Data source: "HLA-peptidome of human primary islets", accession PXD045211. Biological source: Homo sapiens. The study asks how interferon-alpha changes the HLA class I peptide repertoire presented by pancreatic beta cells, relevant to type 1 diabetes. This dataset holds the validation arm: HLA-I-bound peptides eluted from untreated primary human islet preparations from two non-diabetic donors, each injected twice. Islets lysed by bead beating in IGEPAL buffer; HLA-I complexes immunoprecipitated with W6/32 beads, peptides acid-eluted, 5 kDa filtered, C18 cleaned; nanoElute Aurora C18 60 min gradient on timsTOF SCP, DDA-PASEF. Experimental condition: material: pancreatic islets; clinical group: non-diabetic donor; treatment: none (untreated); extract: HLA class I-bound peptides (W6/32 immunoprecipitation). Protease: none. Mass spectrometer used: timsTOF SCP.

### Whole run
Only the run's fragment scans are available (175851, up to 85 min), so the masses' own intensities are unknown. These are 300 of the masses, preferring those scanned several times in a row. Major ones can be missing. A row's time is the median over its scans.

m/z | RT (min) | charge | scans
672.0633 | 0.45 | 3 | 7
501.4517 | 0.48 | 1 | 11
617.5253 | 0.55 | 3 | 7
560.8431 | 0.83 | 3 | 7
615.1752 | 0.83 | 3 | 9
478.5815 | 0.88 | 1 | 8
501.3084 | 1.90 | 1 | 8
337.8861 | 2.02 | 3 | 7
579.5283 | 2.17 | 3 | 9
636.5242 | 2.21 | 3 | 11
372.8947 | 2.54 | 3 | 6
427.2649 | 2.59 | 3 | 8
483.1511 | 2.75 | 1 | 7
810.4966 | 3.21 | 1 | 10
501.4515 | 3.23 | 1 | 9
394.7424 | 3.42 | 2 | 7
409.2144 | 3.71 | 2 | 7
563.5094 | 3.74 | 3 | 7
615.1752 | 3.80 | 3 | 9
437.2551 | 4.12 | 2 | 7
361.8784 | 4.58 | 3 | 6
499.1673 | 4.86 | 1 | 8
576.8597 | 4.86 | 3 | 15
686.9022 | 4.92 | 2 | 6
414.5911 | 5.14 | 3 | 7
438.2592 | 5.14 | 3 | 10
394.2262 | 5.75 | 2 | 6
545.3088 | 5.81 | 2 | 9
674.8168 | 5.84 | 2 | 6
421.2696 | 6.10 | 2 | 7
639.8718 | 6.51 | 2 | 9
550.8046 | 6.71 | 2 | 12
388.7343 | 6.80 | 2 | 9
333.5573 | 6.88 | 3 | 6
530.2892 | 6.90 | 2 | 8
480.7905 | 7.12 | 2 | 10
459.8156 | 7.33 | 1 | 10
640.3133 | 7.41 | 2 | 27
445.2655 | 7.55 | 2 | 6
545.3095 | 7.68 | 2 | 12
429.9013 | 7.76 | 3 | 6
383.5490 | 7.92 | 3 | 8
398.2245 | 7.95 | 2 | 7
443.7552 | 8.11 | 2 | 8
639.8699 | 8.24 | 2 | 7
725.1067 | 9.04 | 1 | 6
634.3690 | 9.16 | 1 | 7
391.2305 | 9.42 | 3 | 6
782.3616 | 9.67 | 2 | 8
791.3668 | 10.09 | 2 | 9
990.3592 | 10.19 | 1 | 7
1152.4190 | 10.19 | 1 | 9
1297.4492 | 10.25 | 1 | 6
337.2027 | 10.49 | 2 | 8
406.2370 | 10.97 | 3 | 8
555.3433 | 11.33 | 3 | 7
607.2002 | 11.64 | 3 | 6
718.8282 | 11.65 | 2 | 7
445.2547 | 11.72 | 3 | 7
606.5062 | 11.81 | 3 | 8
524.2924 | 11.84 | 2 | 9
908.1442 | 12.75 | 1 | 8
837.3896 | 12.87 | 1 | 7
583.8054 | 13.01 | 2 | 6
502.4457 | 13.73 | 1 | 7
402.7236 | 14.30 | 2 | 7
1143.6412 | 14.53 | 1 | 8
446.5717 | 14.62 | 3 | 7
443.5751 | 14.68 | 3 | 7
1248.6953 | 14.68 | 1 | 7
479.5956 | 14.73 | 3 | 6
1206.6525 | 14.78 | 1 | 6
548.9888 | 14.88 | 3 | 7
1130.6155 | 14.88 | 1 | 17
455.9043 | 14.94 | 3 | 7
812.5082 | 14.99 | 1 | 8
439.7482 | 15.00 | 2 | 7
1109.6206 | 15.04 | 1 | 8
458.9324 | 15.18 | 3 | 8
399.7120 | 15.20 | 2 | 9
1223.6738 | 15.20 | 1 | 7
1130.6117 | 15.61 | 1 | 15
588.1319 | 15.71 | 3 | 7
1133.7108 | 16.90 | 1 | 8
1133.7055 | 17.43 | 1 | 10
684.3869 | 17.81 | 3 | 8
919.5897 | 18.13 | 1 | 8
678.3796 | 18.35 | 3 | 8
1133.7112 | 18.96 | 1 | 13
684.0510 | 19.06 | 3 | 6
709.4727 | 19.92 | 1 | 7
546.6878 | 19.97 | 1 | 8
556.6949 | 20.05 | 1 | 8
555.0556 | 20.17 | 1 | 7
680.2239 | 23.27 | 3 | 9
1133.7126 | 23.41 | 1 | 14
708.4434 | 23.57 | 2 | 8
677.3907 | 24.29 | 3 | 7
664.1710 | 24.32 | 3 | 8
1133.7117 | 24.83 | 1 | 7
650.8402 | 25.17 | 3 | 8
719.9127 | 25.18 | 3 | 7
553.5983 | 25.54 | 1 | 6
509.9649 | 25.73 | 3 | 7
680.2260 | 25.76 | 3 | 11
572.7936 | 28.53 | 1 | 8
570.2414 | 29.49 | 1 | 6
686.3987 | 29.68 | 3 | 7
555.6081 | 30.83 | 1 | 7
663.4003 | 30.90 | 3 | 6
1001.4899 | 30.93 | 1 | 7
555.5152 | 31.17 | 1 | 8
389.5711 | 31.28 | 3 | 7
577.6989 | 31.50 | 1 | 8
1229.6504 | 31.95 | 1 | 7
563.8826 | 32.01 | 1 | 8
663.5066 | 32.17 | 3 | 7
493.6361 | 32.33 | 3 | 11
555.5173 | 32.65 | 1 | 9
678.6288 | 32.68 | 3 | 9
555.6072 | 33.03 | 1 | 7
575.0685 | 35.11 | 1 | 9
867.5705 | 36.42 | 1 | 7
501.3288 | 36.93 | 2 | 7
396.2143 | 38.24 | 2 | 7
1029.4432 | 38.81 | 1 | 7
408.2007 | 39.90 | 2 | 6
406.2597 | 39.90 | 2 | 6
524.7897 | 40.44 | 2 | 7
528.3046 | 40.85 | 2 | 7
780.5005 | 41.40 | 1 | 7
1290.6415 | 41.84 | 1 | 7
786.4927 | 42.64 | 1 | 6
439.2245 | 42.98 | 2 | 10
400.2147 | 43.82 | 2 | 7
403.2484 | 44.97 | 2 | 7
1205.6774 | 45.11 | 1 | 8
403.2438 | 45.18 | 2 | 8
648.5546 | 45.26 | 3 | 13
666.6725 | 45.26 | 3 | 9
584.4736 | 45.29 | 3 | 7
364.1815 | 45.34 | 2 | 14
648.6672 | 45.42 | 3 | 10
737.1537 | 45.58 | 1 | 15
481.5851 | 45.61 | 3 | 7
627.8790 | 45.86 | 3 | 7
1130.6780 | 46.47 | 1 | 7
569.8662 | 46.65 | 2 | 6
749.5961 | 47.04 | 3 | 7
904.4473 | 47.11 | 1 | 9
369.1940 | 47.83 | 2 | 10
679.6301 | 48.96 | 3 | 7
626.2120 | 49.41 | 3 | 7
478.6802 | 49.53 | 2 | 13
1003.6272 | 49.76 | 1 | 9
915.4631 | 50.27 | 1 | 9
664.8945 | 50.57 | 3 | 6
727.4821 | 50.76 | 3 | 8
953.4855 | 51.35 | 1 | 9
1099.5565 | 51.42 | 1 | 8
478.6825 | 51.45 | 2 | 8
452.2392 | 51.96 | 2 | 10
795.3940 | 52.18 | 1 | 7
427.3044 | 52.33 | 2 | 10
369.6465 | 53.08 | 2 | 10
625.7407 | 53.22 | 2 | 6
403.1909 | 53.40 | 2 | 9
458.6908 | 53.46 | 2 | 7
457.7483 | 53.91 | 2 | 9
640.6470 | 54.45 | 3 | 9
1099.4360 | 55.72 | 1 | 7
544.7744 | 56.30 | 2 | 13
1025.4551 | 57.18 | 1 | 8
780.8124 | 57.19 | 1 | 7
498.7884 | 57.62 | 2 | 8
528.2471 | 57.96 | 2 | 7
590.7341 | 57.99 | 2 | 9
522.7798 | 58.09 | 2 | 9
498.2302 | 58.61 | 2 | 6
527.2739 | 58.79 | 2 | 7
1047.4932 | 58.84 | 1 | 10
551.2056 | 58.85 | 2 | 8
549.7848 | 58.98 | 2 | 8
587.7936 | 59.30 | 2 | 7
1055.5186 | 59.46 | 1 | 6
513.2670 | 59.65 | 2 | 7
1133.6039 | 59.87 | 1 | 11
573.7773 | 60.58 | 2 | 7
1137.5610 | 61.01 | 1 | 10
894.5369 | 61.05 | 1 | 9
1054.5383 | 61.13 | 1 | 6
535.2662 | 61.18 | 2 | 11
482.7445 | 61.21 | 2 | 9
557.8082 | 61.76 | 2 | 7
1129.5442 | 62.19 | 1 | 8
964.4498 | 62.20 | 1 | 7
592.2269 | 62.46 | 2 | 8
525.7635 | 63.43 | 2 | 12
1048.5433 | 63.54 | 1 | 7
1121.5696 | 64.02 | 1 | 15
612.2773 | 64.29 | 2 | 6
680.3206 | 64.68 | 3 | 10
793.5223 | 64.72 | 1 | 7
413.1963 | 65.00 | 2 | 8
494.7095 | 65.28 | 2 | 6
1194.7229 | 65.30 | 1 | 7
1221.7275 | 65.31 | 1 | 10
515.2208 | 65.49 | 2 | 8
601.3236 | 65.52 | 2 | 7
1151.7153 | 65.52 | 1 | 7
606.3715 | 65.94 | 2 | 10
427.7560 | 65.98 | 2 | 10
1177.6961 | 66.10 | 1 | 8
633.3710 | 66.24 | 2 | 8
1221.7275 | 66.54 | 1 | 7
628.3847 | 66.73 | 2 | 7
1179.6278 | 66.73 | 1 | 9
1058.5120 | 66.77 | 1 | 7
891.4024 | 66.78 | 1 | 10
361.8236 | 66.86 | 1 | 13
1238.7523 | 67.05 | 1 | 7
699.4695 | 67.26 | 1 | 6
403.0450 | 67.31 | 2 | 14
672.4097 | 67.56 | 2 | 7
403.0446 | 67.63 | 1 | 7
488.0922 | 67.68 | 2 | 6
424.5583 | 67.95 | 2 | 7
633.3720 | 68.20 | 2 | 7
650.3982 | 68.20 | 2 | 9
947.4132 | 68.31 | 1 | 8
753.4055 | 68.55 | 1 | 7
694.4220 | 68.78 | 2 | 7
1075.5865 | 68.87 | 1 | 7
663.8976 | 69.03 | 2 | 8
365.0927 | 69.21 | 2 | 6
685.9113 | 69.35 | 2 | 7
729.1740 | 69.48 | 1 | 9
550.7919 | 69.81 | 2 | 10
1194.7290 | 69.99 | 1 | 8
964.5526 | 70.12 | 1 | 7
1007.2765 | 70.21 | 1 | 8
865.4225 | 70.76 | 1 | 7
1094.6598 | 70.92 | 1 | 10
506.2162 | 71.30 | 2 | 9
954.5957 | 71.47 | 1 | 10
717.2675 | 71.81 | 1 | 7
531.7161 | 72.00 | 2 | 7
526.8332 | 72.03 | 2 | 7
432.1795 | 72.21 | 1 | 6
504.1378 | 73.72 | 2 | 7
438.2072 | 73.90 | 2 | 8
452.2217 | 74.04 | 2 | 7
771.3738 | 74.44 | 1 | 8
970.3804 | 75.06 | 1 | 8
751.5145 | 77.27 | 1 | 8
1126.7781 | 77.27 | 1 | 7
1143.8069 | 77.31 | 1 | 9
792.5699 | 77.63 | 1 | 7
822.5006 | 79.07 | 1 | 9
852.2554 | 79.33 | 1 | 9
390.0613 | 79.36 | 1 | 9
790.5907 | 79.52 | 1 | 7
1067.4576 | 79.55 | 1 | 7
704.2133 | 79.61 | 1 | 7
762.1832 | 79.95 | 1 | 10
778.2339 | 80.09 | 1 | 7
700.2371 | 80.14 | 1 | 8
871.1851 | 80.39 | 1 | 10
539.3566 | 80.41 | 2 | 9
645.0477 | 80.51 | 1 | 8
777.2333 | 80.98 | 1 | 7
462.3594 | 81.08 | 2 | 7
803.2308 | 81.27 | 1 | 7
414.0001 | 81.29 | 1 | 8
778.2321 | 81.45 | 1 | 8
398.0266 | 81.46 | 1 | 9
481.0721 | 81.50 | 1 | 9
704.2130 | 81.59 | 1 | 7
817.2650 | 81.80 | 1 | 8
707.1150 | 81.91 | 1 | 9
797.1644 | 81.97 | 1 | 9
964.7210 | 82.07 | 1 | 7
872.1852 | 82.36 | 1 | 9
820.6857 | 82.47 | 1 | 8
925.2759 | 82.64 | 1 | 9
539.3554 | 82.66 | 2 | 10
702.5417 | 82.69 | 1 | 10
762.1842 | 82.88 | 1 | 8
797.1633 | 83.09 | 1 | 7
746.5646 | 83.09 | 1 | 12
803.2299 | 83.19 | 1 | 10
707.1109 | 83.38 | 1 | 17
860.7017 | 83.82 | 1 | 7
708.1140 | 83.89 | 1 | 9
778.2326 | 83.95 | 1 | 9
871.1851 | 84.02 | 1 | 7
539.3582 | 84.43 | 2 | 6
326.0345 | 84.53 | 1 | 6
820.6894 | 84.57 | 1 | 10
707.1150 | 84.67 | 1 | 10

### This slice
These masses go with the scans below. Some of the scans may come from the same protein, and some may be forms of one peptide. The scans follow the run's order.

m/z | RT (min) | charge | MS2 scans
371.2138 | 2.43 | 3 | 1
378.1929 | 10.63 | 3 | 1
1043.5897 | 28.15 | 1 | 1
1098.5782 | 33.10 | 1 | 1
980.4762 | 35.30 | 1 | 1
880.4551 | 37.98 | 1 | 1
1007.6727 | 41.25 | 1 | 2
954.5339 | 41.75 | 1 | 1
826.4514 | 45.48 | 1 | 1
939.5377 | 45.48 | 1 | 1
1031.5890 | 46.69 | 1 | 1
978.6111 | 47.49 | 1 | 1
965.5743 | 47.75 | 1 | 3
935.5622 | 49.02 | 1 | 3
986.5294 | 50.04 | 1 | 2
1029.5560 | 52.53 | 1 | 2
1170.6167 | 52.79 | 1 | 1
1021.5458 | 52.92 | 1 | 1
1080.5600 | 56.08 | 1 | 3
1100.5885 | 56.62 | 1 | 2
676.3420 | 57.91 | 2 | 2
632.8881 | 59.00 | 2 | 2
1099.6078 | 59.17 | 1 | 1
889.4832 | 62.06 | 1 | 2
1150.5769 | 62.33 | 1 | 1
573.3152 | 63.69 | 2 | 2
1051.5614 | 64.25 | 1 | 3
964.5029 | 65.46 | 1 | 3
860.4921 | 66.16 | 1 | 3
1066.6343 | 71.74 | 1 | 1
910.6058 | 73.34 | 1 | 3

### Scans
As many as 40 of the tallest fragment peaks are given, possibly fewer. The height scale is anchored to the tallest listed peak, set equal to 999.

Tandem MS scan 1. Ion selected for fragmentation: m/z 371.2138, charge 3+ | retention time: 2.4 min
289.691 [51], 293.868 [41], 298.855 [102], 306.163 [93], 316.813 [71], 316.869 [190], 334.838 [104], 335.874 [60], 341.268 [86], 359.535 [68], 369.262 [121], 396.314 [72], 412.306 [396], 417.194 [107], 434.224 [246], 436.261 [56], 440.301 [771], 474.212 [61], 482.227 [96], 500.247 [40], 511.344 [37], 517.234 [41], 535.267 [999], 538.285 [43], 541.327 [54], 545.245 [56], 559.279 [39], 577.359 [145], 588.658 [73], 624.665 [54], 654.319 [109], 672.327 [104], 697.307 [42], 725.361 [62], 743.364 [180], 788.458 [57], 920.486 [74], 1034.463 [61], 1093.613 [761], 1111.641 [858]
Peak assignments:
mz,ion
306.163,y2 +MR
434.224,y3 +Q
535.267,y4 +T
672.327,y5 +H
743.364,y6 +A
369.262,b3 +RVI
440.301,b4 +A
577.359,b5 +H
417.194,y3-NH3
654.319,y5-H2O
725.361,y6-H2O
788.458,b7-H2O
920.486,b8-NH3
341.268,a3
412.306,a4
Top candidate: RVIAHTQMR [99%]
Source protein: Large ribosomal subunit protein uL3 (RPL3, P39023)

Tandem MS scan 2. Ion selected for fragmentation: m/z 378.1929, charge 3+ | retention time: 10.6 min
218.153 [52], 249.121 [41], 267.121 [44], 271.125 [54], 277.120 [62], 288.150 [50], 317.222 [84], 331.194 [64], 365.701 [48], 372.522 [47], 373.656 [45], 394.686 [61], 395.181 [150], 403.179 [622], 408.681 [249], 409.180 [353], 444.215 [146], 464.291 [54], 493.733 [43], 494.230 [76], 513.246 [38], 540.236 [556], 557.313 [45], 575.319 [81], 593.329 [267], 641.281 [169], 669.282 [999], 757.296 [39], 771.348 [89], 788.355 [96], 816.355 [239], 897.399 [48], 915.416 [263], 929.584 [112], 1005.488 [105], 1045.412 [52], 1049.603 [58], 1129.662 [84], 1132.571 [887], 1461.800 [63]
Peak assignments:
mz,ion
218.153,y2 +AK
317.222,y3 +V
464.291,y4 +F
593.329,y5 +E
365.701,y6++ +H
288.150,b2 +RM
403.179,b3 +D
540.236,b4 +H
669.282,b5 +E
816.355,b6 +F
408.681,b6++
915.416,b7 +V
493.733,b8++ +A
575.319,y5-H2O
271.125,b2-NH3
897.399,b7-H2O
641.281,a5
788.355,a6
372.522,parent-NH3+++
1132.571,parent
249.121,int. EF-CO
277.120,int. EF
513.246,int. HEFV
Top candidate: RMDHEFVAK [99%]
Source protein: Mediator of RNA polymerase II transcription subunit 18 (MED18, Q9BUE0)

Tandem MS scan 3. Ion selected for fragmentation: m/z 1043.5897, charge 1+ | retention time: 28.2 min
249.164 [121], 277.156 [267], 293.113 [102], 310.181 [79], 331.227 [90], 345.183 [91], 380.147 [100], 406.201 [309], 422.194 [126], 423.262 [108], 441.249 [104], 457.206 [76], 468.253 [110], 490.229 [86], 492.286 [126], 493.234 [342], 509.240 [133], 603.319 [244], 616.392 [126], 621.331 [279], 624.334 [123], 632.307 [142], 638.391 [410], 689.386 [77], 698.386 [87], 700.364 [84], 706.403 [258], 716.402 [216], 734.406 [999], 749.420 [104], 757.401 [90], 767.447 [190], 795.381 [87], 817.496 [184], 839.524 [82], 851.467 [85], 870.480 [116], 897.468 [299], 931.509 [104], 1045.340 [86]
Peak assignments:
mz,ion
310.181,y2 +YK
423.262,y3 +L
638.391,y5 +SK
767.447,y6 +E
277.156,b2 +LY
406.201,b3 +E
493.234,b4 +S
621.331,b5 +K
734.406,b6 +L
897.468,b7 +Y
749.420,y6-H2O
603.319,b5-H2O
716.402,b6-H2O
249.164,a2
293.113,int. YE
345.183,int. ESK
380.147,int. YES
492.286,int. SKLY
Top candidate: LYESKLYK [99%]
Source protein: Casein kinase I isoform alpha (CSNK1A1, P48729)

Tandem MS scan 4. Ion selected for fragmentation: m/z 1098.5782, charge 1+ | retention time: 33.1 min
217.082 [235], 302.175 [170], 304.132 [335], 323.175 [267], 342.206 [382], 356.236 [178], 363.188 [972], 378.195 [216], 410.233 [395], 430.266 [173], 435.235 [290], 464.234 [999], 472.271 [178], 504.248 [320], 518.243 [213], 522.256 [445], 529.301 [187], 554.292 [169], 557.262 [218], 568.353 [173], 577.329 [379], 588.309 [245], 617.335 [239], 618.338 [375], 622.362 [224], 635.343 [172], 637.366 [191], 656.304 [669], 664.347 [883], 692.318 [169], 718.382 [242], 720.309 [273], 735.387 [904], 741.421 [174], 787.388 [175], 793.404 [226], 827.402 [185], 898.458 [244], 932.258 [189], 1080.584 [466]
Peak assignments:
mz,ion
363.188,y3 +SEK
464.234,y4 +T
577.329,y5 +L
664.347,y6 +S
735.387,y7 +A
898.458,y8 +Y
435.235,b4
522.256,b5 +S
635.343,b6 +L
504.248,b5-H2O
617.335,b6-H2O
718.382,b7-H2O
1080.584,parent-H2O
217.082,int. SE
302.175,int. SLT
Top candidate: SLYASLTSEK [99%]
Source protein: Microtubule-associated protein 1B (MAP1B, P46821)

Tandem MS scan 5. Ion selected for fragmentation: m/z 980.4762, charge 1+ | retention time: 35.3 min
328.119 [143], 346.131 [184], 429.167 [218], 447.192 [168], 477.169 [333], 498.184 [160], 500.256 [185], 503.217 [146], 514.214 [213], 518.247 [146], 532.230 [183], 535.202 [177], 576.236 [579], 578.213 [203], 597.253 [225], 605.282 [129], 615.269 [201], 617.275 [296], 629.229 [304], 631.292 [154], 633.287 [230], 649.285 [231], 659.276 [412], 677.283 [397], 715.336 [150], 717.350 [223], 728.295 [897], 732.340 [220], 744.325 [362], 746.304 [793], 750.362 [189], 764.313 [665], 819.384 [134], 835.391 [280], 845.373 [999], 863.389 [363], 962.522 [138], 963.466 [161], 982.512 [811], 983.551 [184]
Peak assignments:
mz,ion
750.362,y7
447.192,b4
576.236,b5 +E
677.283,b6 +T
764.313,b7 +S
863.389,b8 +V
631.292,y6-H2O
732.340,y7-H2O
659.276,b6-H2O
746.304,b7-H2O
845.373,b8-H2O
649.285,a6
835.391,a8
328.119,int. TDE-H2O
346.131,int. TDE
477.169,int. MTDE
Top candidate: VMTDETSVV [99%]
Source protein: Pleckstrin homology domain-containing family B member 2 (PLEKHB2, Q96CS7)

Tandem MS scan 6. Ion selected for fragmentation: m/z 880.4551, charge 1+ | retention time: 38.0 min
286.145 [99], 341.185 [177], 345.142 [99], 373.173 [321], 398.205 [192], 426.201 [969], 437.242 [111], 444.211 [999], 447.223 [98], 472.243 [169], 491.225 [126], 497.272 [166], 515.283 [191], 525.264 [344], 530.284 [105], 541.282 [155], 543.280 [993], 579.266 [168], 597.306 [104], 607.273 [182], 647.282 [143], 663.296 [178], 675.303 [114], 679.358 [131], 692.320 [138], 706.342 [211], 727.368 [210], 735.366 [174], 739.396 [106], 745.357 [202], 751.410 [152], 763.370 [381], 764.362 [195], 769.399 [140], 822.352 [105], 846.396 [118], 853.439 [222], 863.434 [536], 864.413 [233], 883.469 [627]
Peak assignments:
mz,ion
437.242,y4
286.145,b3 +AVD
373.173,b4 +S
444.211,b5 +A
543.280,b6 +V
706.342,b7 +Y
763.370,b8 +G
692.320,y7-H2O
426.201,b5-H2O
525.264,b6-H2O
745.357,b8-H2O
515.283,a6
735.366,a8
764.362,b8 M+1
Top candidate: AVDSAVYGV [99%]
Source protein: Complement C5 (C5, P01031)

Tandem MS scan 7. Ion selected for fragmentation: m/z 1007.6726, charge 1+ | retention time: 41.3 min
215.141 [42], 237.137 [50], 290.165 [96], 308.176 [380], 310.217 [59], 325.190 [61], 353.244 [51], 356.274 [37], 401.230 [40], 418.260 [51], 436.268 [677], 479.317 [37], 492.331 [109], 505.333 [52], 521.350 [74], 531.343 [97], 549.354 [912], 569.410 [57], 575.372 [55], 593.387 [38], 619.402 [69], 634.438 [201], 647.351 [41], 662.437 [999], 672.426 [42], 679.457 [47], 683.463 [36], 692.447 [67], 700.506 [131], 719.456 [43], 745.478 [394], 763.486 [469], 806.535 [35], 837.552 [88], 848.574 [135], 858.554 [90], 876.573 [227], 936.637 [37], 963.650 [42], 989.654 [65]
Peak assignments:
mz,ion
700.506,y6
837.552,y7 +H
936.637,y8 +V
308.176,b3 +AVH
436.268,b4 +K
549.354,b5 +L
662.437,b6 +L
763.486,b7 +T
876.573,b8 +L
683.463,y6-NH3
418.260,b4-H2O
531.343,b5-H2O
745.478,b7-H2O
858.554,b8-H2O
634.438,a6
848.574,a8
989.654,parent-H2O
215.141,int. LT
237.137,int. VH
492.331,int. HKLL
Top candidate: AVHKLLTLI [99%]
Source protein: DNA mismatch repair protein Msh6 (MSH6, P52701)

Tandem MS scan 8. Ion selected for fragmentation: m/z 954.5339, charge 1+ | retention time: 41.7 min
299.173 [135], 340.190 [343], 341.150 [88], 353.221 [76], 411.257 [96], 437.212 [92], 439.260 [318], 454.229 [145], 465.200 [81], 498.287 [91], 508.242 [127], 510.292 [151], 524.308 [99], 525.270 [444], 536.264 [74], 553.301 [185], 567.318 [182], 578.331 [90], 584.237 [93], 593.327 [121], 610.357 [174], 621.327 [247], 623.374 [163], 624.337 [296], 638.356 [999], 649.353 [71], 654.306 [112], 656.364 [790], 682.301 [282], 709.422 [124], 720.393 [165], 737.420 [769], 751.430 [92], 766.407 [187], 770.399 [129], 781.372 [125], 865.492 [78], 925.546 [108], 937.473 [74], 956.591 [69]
Peak assignments:
mz,ion
656.364,y6
770.399,y7 +N
299.173,b3 +ALN
525.270,b5 +PE
638.356,b6 +L
737.420,b7 +V
865.492,b8 +Q
508.242,b5-NH3
621.327,b6-NH3
720.393,b7-NH3
610.357,a6
709.422,a7
340.190,int. PEL
341.150,int. NPE
439.260,int. PELV
454.229,int. LNPE
567.318,int. PELVQ
Top candidate: ALNPELVQA [99%]
Source protein: Hepatocyte growth factor receptor (MET, P08581)

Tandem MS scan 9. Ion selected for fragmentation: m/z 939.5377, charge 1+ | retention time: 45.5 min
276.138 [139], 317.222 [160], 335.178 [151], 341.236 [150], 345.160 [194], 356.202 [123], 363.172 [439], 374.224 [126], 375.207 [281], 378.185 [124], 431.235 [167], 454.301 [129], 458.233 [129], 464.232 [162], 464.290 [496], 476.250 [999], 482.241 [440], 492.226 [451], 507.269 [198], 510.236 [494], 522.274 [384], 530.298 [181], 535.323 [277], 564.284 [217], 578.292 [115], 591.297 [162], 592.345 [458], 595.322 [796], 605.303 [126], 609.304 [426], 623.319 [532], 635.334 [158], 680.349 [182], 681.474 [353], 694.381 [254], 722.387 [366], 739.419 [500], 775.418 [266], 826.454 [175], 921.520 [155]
Peak assignments:
mz,ion
317.222,y3 +VAK
464.290,y4 +F
535.323,y5 +A
592.345,y6 +G
739.419,y7 +F
826.454,y8 +S
476.250,b5
623.319,b6 +F
722.387,b7 +V
605.303,b6-H2O
775.418,b8-H2O
595.322,a6
921.520,parent-H2O
276.138,int. FGA
363.172,int. SFGA
375.207,int. GAFV
Top candidate: ISFGAFVAK [99%]
Source protein: Induced myeloid leukemia cell differentiation protein Mcl-1 (MCL1, Q07820)

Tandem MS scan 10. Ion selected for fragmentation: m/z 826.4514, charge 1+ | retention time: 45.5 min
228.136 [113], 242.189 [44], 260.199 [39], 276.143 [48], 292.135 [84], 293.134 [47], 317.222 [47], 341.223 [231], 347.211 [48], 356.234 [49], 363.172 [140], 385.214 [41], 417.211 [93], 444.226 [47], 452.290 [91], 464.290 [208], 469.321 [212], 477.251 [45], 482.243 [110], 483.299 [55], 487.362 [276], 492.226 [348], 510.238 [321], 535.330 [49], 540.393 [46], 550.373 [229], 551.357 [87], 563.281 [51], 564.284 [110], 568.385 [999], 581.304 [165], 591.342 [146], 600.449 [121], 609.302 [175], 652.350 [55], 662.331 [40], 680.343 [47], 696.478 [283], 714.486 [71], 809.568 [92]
Compared with scan 9, this peptide measures about 113.09 Da lighter. Shared peaks include that scan's y3, y4 and y5. Moved by the same mass: that scan's b5 to 363.172 (b4 here), b6 to 510.238 (b5 here), b7 to 609.302 (b6 here).
Peak assignments:
mz,ion
317.222,y3 +VAK
464.290,y4 +F
535.330,y5 +A
292.135,b3 +SFG
363.172,b4 +A
510.238,b5 +F
609.302,b6 +V
680.343,b7 +A
492.226,b5-H2O
662.331,b7-H2O
482.243,a5
652.350,a7
Top candidate: SFGAFVAK [99%]
Source protein: Induced myeloid leukemia cell differentiation protein Mcl-1 (MCL1, Q07820)

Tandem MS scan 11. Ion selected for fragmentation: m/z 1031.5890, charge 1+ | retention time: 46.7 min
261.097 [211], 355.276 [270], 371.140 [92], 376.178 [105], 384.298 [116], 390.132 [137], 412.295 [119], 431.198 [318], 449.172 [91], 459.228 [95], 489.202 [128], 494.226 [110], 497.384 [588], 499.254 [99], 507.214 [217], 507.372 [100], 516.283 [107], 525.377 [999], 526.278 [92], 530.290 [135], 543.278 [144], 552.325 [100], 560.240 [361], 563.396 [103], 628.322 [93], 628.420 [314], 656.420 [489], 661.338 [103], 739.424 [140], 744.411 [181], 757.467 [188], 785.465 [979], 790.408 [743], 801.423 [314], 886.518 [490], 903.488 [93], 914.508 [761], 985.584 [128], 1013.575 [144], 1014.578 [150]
Peak assignments:
mz,ion
376.178,y3 +EEV
507.214,y4 +M
790.408,y7 +IGI
903.488,y8 +I
355.276,b3 +KII
412.295,b4 +G
525.377,b5 +I
656.420,b6 +M
785.465,b7 +E
914.508,b8 +E
489.202,y4-H2O
507.372,b5-H2O
384.298,a4
497.384,a5
628.420,a6
757.467,a7
886.518,a8
1013.575,parent-H2O
1014.578,parent-NH3
261.097,int. ME
390.132,int. MEE
431.198,int. GIME
Top candidate: KIIGIMEEV [99%]
Source protein: DNA mismatch repair protein Msh6 (MSH6, P52701)

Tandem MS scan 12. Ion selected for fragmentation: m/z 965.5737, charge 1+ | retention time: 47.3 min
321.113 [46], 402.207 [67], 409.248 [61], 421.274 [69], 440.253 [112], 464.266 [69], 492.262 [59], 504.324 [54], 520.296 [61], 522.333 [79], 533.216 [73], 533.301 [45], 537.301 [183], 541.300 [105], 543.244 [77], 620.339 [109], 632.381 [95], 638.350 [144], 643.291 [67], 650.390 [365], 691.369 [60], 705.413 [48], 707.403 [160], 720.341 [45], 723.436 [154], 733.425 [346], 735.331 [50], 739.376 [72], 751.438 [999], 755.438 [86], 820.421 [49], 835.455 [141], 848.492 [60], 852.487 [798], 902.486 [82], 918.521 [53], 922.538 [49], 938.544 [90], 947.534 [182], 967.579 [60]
Peak assignments:
mz,ion
755.438,y7
852.487,y8 +P
522.333,b5
650.390,b6 +Q
751.438,b7 +T
848.492,b8 +P
835.455,y8-NH3
504.324,b5-H2O
632.381,b6-H2O
733.425,b7-H2O
723.436,a7
409.248,int. PPLT
440.253,int. PLTQ
537.301,int. PPLTQ
541.300,int. PLTQT
638.350,int. PPLTQT
Top candidate: IPPLTQTPV [99%]
Source protein: Beta-casein (CSN2, P02666, Bos taurus), a common contaminant

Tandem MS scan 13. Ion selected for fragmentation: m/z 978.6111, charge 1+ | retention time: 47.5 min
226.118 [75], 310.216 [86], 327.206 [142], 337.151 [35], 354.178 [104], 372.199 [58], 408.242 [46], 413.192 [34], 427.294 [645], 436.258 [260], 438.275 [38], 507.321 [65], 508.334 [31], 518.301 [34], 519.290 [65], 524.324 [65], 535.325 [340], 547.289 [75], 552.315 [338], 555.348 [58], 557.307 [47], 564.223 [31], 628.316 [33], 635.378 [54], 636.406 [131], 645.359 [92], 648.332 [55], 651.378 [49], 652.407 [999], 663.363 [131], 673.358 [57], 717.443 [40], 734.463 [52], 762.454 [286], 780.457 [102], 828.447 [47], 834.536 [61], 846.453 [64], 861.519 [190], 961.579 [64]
Peak assignments:
mz,ion
427.294,y4
555.348,y5 +Q
652.407,y6 +P
780.457,y7 +Q
327.206,b3 +VVQ
552.315,b5 +PQ
762.454,b7 +PL
861.519,b8 +V
635.378,y6-NH3
524.324,a5
734.463,a7
961.579,parent-NH3
226.118,int. QP
310.216,int. PLV
354.178,int. QPQ
436.258,int. PQPL
438.275,int. QPLV
535.325,int. PQPLV
Top candidate: VVQPQPLVV [99%]
Source protein: Bromodomain-containing protein 4 (BRD4, O60885)

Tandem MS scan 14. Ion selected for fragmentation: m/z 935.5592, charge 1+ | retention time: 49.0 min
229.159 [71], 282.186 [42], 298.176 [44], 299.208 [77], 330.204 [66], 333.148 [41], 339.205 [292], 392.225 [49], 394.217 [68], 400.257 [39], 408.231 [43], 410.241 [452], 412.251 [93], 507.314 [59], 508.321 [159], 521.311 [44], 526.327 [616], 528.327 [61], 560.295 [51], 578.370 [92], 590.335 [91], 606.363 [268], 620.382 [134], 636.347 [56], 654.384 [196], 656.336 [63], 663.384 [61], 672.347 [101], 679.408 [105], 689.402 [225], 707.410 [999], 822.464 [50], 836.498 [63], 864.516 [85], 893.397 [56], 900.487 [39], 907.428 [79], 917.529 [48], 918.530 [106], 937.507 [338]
Peak assignments:
mz,ion
229.159,y2 +PL
330.204,y3 +T
526.327,y5 +PV
654.384,y6 +Q
864.516,y8 +PL
282.186,b3 +APL
410.241,b4 +Q
606.363,b6 +PV
707.410,b7 +T
508.321,y5-H2O
392.225,b4-H2O
689.402,b7-H2O
578.370,a6
679.408,a7
918.530,parent-NH3
298.176,int. PVT
339.205,int. PLQ
Top candidate: APLQPVTPL [99%]
Source protein: Complement C4-A (C4A, P0C0L4) (or a close relative)

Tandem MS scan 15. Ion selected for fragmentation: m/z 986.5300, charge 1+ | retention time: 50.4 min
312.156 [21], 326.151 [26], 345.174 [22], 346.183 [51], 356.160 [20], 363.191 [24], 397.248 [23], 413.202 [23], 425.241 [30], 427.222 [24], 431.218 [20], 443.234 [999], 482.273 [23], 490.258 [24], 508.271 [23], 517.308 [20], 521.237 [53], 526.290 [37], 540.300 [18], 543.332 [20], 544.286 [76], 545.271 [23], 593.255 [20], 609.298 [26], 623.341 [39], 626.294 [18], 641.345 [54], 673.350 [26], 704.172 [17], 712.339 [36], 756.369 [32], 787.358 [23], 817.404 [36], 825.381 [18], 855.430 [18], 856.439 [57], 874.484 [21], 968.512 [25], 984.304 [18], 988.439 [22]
Peak assignments:
mz,ion
346.183,y3 +PMV
443.234,b4
544.286,b5 +T
641.345,b6 +P
425.241,b4-H2O
526.290,b5-H2O
623.341,b6-H2O
968.512,parent-H2O
326.151,int. PPM
427.222,int. VETP
Top candidate: TIVETPPMV [70%]
Source protein: Large ribosomal subunit protein uL3 (RPL3, P39023), if the peptide is right

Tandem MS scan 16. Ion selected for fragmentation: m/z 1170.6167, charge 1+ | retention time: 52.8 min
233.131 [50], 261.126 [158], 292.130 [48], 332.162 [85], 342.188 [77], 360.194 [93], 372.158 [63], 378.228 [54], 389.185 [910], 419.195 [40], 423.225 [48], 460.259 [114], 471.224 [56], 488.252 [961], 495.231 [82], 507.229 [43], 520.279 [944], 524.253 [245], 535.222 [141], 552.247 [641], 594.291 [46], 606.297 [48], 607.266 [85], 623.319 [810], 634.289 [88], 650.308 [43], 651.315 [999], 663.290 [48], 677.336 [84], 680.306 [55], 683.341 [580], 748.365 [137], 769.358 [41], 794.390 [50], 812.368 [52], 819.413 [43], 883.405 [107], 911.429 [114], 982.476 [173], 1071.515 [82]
Peak assignments:
mz,ion
423.225,y4
520.279,y5 +P
683.341,y6 +Y
1071.515,y9 +PYQ
360.194,b3 +VPY
488.252,b4 +Q
651.315,b5 +Y
748.365,b6 +P
911.429,b7 +Y
982.476,b8 +A
634.289,b5-NH3
460.259,a4
623.319,a5
233.131,int. PY-CO
261.126,int. PY
292.130,int. YQ
332.162,int. PYA
389.185,int. PYQ
495.231,int. YPYA
552.247,int. PYQY
812.368,int. PYQYPY
Top candidate: VPYQYPYAGL [90%]
Source protein: Pleckstrin homology domain-containing family B member 2 (PLEKHB2, Q96CS7)

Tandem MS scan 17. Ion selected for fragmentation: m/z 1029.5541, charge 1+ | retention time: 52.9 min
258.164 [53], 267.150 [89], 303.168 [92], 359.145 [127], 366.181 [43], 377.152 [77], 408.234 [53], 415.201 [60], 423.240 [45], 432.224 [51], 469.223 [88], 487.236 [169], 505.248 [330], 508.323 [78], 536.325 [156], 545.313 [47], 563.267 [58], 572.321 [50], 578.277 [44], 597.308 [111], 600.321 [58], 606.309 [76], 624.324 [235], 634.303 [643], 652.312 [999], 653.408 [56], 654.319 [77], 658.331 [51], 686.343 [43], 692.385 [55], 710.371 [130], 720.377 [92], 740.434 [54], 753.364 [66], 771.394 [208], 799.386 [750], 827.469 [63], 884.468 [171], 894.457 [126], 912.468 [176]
Peak assignments:
mz,ion
653.408,y5
740.434,y6 +S
827.469,y7 +S
377.152,b4
505.248,b5 +K
652.312,b6 +F
799.386,b7 +F
912.468,b8 +L
359.145,b4-H2O
487.236,b5-H2O
634.303,b6-H2O
894.457,b8-H2O
624.324,a6
771.394,a7
884.468,a8
303.168,int. SSK
408.234,int. FFL
423.240,int. KFF
536.325,int. KFFL
Top candidate: AMSSKFFLV [99%]
Source protein: Protein Wnt-5a (WNT5A, P41221)

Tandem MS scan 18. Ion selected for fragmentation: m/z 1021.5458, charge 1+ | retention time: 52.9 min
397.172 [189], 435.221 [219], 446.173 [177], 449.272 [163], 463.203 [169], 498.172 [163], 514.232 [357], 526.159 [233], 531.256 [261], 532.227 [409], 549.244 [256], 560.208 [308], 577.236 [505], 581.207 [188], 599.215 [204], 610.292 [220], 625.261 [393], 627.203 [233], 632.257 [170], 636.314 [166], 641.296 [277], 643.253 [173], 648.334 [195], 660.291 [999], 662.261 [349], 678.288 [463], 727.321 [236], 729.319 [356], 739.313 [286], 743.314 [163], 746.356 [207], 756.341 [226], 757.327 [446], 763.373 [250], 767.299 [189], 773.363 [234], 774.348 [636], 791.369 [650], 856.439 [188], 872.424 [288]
Peak assignments:
mz,ion
577.236,b5
678.288,b6 +T
791.369,b7 +L
560.208,b5-NH3
660.291,b6-H2O
773.363,b7-H2O
774.348,b7-NH3
872.424,b8-H2O
549.244,a5
763.373,a7
435.221,int. GYTL
Top candidate: NQNGYTLVI [90%]
Source protein: Hepatocyte growth factor receptor (MET, P08581)

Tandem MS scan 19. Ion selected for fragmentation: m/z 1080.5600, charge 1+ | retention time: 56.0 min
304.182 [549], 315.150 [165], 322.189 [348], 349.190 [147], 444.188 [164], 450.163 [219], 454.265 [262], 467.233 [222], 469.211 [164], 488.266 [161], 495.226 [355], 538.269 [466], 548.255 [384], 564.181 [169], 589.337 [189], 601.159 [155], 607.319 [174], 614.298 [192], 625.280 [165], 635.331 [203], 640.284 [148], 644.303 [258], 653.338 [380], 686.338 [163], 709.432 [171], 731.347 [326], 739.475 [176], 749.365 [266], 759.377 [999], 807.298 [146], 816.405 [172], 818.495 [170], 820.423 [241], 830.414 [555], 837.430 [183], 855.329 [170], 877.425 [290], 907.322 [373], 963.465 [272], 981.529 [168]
Peak assignments:
mz,ion
759.377,y6
830.414,y7 +A
322.189,b3 +HLA
653.338,b6 +PSF
816.405,b7 +Y
963.465,b8 +F
644.303,y5-H2O
488.266,b5-H2O
635.331,b6-H2O
495.226,int. PSFY
Top candidate: HLAPSFYFV [99%]
Source protein: Complement C4-A (C4A, P0C0L4) (or a close relative)

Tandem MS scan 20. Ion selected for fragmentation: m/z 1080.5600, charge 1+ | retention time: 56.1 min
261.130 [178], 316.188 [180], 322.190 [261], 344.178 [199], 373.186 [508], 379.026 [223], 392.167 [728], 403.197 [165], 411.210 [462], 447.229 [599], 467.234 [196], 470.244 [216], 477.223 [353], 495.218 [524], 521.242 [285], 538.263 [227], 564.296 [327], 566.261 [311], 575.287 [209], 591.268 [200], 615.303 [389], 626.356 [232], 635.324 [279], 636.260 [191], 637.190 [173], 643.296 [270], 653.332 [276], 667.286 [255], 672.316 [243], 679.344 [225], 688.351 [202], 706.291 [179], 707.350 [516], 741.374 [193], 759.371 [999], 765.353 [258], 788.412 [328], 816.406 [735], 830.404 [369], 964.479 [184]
The same precursor as scan 19 and at about the same time. Shared peaks include scan 19's b3, b6, b7, y6 and y7.
Peak assignments:
mz,ion
575.287,y4
759.371,y6 +PS
830.404,y7 +A
322.190,b3 +HLA
653.332,b6 +PSF
816.406,b7 +Y
741.374,y6-H2O
635.324,b6-H2O
788.412,a7
403.197,int. APSF
495.218,int. PSFY
Top candidate: HLAPSFYFV [99%]
Source protein: Complement C4-A (C4A, P0C0L4) (or a close relative)
Likely also present: MLQPYMPTV [z=1] - y3 316.188, b3 373.186, y4 447.229, b4 470.244, y6 707.350

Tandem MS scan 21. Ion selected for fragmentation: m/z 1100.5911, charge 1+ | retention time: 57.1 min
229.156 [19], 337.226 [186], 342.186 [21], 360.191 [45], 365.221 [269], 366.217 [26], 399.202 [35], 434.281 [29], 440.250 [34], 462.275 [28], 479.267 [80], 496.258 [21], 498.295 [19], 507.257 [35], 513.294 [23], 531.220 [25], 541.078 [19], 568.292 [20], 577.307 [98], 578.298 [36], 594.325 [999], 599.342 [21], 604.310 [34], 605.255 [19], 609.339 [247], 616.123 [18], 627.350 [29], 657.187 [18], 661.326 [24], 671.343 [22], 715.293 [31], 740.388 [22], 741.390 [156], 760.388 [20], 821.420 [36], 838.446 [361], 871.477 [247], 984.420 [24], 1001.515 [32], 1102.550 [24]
Peak assignments:
mz,ion
440.250,y4
594.325,y6 +PG
741.390,y7 +F
838.446,y8 +P
1001.515,y9 +Y
360.191,b3 +VYP
507.257,b4 +F
604.310,b5 +P
661.326,b6 +G
871.477,b8 +PI
577.307,y6-NH3
821.420,y8-NH3
740.388,b7-H2O
479.267,a4
342.186,int. PFP
365.221,int. PGPI
399.202,int. PFPG
462.275,int. PGPIP
496.258,int. PFPGP
609.339,int. PFPGPI
Top candidate: VYPFPGPIPN [99%]
Source protein: Beta-casein (CSN2, P02666, Bos taurus), a common contaminant

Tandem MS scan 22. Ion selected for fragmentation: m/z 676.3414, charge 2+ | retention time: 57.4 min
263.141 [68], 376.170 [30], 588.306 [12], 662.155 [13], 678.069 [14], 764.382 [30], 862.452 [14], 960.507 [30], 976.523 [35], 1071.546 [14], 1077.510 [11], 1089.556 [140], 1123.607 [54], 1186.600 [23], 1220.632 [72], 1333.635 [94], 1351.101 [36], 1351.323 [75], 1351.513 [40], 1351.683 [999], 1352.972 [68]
Peak assignments:
mz,ion
263.141,y2 +PF
588.306,y5 +PVE
976.523,y8 +PKY
1123.607,y9 +F
1220.632,y10 +P
376.170,b3 +MPF
764.382,b6 +PKY
960.507,b8 +PV
1089.556,b9 +E
1186.600,b10 +P
862.452,y7-NH3
1071.546,b9-H2O
1351.683,parent
Top candidate: MPFPKYPVEPF [99%]
Source protein: Beta-casein (CSN2, P02666, Bos taurus), a common contaminant

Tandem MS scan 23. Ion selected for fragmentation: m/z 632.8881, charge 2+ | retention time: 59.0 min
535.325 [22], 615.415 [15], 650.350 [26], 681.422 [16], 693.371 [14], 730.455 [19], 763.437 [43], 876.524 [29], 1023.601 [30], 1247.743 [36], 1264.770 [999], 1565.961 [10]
Peak assignments:
mz,ion
535.325,y5
650.350,y6 +D
763.437,y7 +I
876.524,y8 +L
1023.601,y9 +F
615.415,b5
730.455,b6 +D
1264.770,parent
Top candidate: KLFLIDFGLAK [90%]
Source protein: Casein kinase I isoform alpha (CSNK1A1, P48729) (or a close relative)

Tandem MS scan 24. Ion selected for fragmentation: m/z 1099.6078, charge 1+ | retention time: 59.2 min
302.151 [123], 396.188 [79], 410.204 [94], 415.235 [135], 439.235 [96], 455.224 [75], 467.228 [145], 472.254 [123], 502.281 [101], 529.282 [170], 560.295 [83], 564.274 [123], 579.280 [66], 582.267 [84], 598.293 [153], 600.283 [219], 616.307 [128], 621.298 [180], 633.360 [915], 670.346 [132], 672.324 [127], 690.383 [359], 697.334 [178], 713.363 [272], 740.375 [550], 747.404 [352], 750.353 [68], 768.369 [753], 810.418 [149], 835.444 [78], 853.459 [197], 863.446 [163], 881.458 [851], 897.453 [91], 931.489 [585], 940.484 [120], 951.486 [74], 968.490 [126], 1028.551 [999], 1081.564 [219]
Peak assignments:
mz,ion
633.360,y6
690.383,y7 +G
747.404,y8 +G
931.489,y10 +PS
1028.551,y11 +P
410.204,b5
467.228,b6 +G
564.274,b7 +P
621.298,b8 +G
768.369,b9 +F
881.458,b10 +L
968.490,b11 +S
750.353,b9-H2O
863.446,b10-H2O
439.235,a6
740.375,a9
853.459,a10
940.484,a11
1081.564,parent-H2O
302.151,int. PGF
396.188,int. PPSGG
415.235,int. PGFL
Top candidate: APPSGGPGFLSI [90%]
Source protein: Complement C4-A (C4A, P0C0L4) (or a close relative)

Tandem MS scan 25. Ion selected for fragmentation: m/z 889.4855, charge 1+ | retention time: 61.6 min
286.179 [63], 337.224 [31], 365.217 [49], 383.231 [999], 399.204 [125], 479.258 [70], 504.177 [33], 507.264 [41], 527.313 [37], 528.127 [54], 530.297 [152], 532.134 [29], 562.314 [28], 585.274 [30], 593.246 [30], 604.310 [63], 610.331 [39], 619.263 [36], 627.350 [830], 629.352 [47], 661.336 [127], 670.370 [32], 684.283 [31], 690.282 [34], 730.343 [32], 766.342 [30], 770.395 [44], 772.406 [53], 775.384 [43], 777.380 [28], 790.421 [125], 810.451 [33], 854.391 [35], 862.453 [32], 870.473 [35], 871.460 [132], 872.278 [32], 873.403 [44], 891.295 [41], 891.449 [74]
Relative to scan 21, the neutral mass is about 211.11 Da lighter. Shared peaks include that scan's b4, b5 and b6. Shifted by that mass: that scan's y7 to 530.297 (y5 here), y8 to 627.350 (y6 here), y9 to 790.421 (y7 here).
Peak assignments:
mz,ion
286.179,y3 +GPI
383.231,y4 +P
530.297,y5 +F
627.350,y6 +P
790.421,y7 +Y
507.264,b4
604.310,b5 +P
661.336,b6 +G
365.217,y4-H2O
871.460,parent-H2O
399.204,int. PFPG
Top candidate: VYPFPGPI [99%]
Source protein: Beta-casein (CSN2, P02666, Bos taurus), a common contaminant

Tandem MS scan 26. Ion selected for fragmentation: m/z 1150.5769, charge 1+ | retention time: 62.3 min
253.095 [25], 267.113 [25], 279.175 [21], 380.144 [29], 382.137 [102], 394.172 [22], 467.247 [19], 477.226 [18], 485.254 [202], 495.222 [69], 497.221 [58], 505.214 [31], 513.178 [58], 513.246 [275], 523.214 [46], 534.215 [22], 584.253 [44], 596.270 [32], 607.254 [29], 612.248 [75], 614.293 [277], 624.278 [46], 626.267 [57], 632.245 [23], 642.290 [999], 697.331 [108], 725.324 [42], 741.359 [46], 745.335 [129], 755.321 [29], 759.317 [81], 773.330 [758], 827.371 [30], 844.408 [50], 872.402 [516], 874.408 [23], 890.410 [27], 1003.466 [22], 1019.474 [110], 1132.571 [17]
Peak assignments:
mz,ion
279.175,y2 +FL
890.410,y7
513.246,b4
642.290,b5 +E
773.330,b6 +M
872.402,b7 +V
1019.474,b8 +F
624.278,b5-H2O
755.321,b6-H2O
485.254,a4
614.293,a5
745.335,a6
844.408,a7
253.095,int. DH
267.113,int. HE
382.137,int. DHE
495.222,int. LDHE
497.221,int. HEMV
513.178,int. DHEM
Top candidate: FLDHEMVFL [99%]
Source protein: Mediator of RNA polymerase II transcription subunit 18 (MED18, Q9BUE0)

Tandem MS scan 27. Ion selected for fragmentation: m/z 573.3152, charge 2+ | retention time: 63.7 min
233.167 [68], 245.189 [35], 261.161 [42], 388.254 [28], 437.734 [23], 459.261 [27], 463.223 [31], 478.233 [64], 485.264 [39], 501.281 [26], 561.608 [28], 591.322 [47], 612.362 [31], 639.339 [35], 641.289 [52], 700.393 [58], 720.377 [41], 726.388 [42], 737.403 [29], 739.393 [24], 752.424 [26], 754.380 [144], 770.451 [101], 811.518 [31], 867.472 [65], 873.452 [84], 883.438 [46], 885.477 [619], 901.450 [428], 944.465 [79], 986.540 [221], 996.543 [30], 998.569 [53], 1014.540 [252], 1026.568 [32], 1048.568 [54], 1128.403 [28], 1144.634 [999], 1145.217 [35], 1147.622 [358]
Peak assignments:
mz,ion
245.189,y2 +LL
770.451,y6
885.477,y7 +D
998.569,y8 +L
261.161,b2 +FL
463.223,b4 +DS
591.322,b5 +K
901.450,b7 +FY
1014.540,b8 +L
867.472,y7-H2O
720.377,b6-H2O
883.438,b7-H2O
996.543,b8-H2O
233.167,a2
873.452,a7
986.540,a8
478.233,int. DSKF
Top candidate: FLDSKFYLL [99%]
Source protein: Microtubule-associated protein 1B (MAP1B, P46821)

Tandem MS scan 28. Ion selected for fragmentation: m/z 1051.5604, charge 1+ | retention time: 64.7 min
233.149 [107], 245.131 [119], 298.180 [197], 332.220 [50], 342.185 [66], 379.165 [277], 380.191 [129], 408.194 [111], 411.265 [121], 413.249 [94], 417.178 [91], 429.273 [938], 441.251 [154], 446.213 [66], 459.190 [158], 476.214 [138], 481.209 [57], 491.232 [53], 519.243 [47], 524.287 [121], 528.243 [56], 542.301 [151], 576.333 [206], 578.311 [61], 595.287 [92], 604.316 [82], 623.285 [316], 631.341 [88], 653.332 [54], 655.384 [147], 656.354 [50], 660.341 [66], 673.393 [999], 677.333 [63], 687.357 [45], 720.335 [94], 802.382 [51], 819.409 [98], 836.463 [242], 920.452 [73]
Peak assignments:
mz,ion
233.149,y2 +TL
332.220,y3 +V
429.273,y4 +P
576.333,y5 +F
673.393,y6 +P
836.463,y7 +Y
379.165,b3 +SQY
476.214,b4 +P
623.285,b5 +F
720.335,b6 +P
819.409,b7 +V
920.452,b8 +T
411.265,y4-H2O
655.384,y6-H2O
459.190,b4-NH3
802.382,b7-NH3
595.287,a5
245.131,int. PF
298.180,int. PVT
342.185,int. PFP
408.194,int. YPF
441.251,int. PFPV
542.301,int. PFPVT
Top candidate: SQYPFPVTL [99%]
Source protein: Rab GTPase-activating protein 1-like (RABGAP1L, Q5R372)

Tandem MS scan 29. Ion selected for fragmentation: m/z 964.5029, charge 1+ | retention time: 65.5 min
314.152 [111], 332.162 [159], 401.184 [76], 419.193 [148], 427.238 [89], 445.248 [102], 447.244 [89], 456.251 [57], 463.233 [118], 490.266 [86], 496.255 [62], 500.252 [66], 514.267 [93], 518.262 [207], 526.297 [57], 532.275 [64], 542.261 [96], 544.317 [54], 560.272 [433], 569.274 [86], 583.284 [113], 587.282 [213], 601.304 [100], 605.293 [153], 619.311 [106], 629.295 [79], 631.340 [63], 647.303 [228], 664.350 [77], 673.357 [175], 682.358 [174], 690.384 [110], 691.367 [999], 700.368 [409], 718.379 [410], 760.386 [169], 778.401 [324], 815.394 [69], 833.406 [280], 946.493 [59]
Peak assignments:
mz,ion
447.244,y4
691.367,y6 +PF
778.401,y7 +S
518.262,b5
605.293,b6 +S
718.379,b7 +L
833.406,b8 +D
673.357,y6-H2O
760.386,y7-H2O
500.252,b5-H2O
587.282,b6-H2O
700.368,b7-H2O
815.394,b8-H2O
490.266,a5
690.384,a7
946.493,parent-H2O
314.152,int. SPF-H2O
332.162,int. SPF
419.193,int. SSPF
445.248,int. PFSL
560.272,int. PFSLD
Top candidate: VSSPFSLDL [99%]
Source protein: Complement C4-A (C4A, P0C0L4) (or a close relative)

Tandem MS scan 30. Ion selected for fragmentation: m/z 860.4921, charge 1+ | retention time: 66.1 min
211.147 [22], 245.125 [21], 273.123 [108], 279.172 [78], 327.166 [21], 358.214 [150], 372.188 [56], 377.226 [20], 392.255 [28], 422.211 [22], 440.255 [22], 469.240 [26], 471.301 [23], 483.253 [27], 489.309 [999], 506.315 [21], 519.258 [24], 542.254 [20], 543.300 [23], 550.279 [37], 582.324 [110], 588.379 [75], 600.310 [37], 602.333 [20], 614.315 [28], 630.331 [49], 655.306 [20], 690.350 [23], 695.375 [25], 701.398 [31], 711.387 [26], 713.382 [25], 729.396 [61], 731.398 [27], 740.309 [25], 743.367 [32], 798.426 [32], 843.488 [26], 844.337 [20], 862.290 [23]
Peak assignments:
mz,ion
279.172,y2 +FL
392.255,y3 +L
489.309,y4 +P
588.379,y5 +V
273.123,b3 +SNA
372.188,b4 +V
469.240,b5 +P
582.324,b6 +L
729.396,b7 +F
471.301,y4-H2O
711.387,b7-H2O
245.125,a3
701.398,a7
211.147,int. PL
358.214,int. PLF
Top candidate: SNAVPLFL [99%]
Source protein: Importin subunit alpha-3 (KPNA4, O00629) (or a close relative)

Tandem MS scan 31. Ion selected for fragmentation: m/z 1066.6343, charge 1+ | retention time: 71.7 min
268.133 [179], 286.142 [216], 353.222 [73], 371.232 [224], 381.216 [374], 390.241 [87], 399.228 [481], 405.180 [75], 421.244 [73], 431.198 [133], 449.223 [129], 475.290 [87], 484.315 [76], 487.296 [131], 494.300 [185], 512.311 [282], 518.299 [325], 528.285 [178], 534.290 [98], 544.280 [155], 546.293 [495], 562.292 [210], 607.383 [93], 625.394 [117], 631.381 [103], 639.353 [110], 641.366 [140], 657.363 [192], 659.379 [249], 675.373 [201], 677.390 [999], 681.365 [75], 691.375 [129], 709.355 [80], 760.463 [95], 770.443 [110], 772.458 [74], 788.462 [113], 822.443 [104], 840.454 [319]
Peak assignments:
mz,ion
677.390,y6
840.454,y7 +Y
390.241,b3 +ILY
487.296,b4 +P
675.373,b6 +ST
788.462,b7 +L
475.290,y4-H2O
659.379,y6-H2O
822.443,y7-H2O
657.363,b6-H2O
770.443,b7-H2O
760.463,a7
268.133,int. PST-H2O
286.142,int. PST
399.228,int. PSTL
546.293,int. PSTLF
Top candidate: ILYPSTLFL [90%] / YLLDGILFI [10%]
Another sequence also explains some of the peaks.
Source protein: Serine/threonine-protein phosphatase 2B catalytic subunit beta isoform (PPP3CB, P16298)

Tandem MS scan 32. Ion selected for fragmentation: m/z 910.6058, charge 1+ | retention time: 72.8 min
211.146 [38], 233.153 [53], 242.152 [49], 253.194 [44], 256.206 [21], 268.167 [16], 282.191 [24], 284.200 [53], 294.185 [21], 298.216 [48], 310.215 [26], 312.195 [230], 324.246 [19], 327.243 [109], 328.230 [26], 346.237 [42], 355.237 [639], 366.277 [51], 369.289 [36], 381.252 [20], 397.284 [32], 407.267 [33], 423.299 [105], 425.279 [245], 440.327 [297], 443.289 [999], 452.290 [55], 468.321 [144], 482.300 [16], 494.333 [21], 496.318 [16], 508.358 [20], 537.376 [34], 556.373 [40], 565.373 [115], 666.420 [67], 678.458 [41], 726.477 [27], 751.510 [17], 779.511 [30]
Peak assignments:
mz,ion
233.153,y2 +TL
346.237,y3 +L
443.289,y4 +P
556.373,y5 +I
726.477,y7 +LG
298.216,b3 +ALL
355.237,b4 +G
468.321,b5 +I
565.373,b6 +P
678.458,b7 +L
779.511,b8 +T
328.230,y3-H2O
425.279,y4-H2O
327.243,a4
440.327,a5
537.376,a6
751.510,a8
211.146,int. IP
268.167,int. GIP
284.200,int. LLG
294.185,int. PLT-H2O
312.195,int. PLT
381.252,int. LGIP
397.284,int. LLGI
Top candidate: ALLGIPLTL [99%]
Source protein: Potassium channel subfamily K member 15 (KCNK15, Q9H427) (or a close relative)

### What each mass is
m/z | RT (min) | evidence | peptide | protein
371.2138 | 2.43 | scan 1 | RVIAHTQMR | RPL3
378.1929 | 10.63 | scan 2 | RMDHEFVAK | MED18
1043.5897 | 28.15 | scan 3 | LYESKLYK | CSNK1A1
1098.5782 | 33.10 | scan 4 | SLYASLTSEK | MAP1B
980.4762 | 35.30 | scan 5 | VMTDETSVV | PLEKHB2
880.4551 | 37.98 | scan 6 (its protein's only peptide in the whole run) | AVDSAVYGV | C5 (rests on one peptide)
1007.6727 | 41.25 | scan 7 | AVHKLLTLI | MSH6
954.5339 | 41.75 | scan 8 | ALNPELVQA | MET
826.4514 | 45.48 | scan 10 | SFGAFVAK | MCL1
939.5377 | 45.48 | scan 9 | ISFGAFVAK | MCL1
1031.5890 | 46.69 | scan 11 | KIIGIMEEV | MSH6
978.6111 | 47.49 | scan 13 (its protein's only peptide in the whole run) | VVQPQPLVV | BRD4 (rests on one peptide)
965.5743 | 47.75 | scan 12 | IPPLTQTPV | CSN2 of Bos taurus, a contaminant
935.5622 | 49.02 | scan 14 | APLQPVTPL | C4A (or a close relative)
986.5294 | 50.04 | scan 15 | TIVETPPMV (uncertain) | RPL3, if the peptide is right
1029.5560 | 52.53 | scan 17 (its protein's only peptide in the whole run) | AMSSKFFLV | WNT5A (rests on one peptide)
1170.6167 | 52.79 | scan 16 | VPYQYPYAGL | PLEKHB2
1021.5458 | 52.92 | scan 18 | NQNGYTLVI | MET
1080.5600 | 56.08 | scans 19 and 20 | HLAPSFYFV | C4A (or a close relative)
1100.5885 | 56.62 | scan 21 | VYPFPGPIPN | CSN2 of Bos taurus, a contaminant
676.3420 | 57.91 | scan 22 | MPFPKYPVEPF | CSN2 of Bos taurus, a contaminant
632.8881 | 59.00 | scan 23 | KLFLIDFGLAK | CSNK1A1 (or a close relative)
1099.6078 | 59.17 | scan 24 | APPSGGPGFLSI | C4A (or a close relative)
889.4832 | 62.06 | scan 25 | VYPFPGPI | CSN2 of Bos taurus, a contaminant
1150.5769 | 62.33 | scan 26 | FLDHEMVFL | MED18
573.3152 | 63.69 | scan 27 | FLDSKFYLL | MAP1B
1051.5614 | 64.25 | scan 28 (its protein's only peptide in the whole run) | SQYPFPVTL | RABGAP1L (rests on one peptide)
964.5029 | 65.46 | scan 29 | VSSPFSLDL | C4A (or a close relative)
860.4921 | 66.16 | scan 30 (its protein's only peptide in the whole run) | SNAVPLFL | KPNA4 (or a close relative) (rests on one peptide)
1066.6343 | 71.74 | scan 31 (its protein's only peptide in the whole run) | ILYPSTLFL | PPP3CB (rests on one peptide)
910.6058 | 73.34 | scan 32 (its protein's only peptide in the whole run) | ALLGIPLTL | KCNK15 (or a close relative) (rests on one peptide)

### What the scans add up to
- Scans 2 and 26: 2 peptides of Mediator of RNA polymerase II transcription subunit 18 (MED18, Q9BUE0). These scans cover residues 51-59 and 124-132 of its 208 residues.
- Scans 3 and 23: 2 peptides of Casein kinase I isoform alpha (CSNK1A1, P48729). These scans cover residues 58-65 and 152-162 of its 337 residues. 1 of the peptides could also come from a close relative.
- Scans 4 and 27: 2 peptides of Microtubule-associated protein 1B (MAP1B, P46821). These scans cover residues 32-40 and 1760-1769 of its 2468 residues.
- Scans 5 and 16: 2 peptides of Pleckstrin homology domain-containing family B member 2 (PLEKHB2, Q96CS7). These scans cover residues 118-126 and 170-179 of its 222 residues.
- Scans 7 and 11: 2 peptides of DNA mismatch repair protein Msh6 (MSH6, P52701). These scans cover residues 870-878 and 1349-1357 of its 1360 residues.
- Scans 8 and 18: 2 peptides of Hepatocyte growth factor receptor (MET, P08581). These scans cover residues 497-505 and 1057-1065 of its 1390 residues.
- Scans 9 and 10: 2 peptides of Induced myeloid leukemia cell differentiation protein Mcl-1 (MCL1, Q07820). These scans cover residues 268-276 of its 350 residues.
- Scans 12, 21, 22 and 25: 4 peptides of Beta-casein (CSN2, P02666, Bos taurus), a common contaminant. These scans cover residues 74-83, 89-97 and 124-134 of its 224 residues.
- Scans 14, 19, 20, 24 and 29: 4 peptides of Complement C4-A (C4A, P0C0L4). These scans cover residues 363-371, 464-475, 536-544 and 1433-1441 of its 1744 residues. Each could also come from a close relative.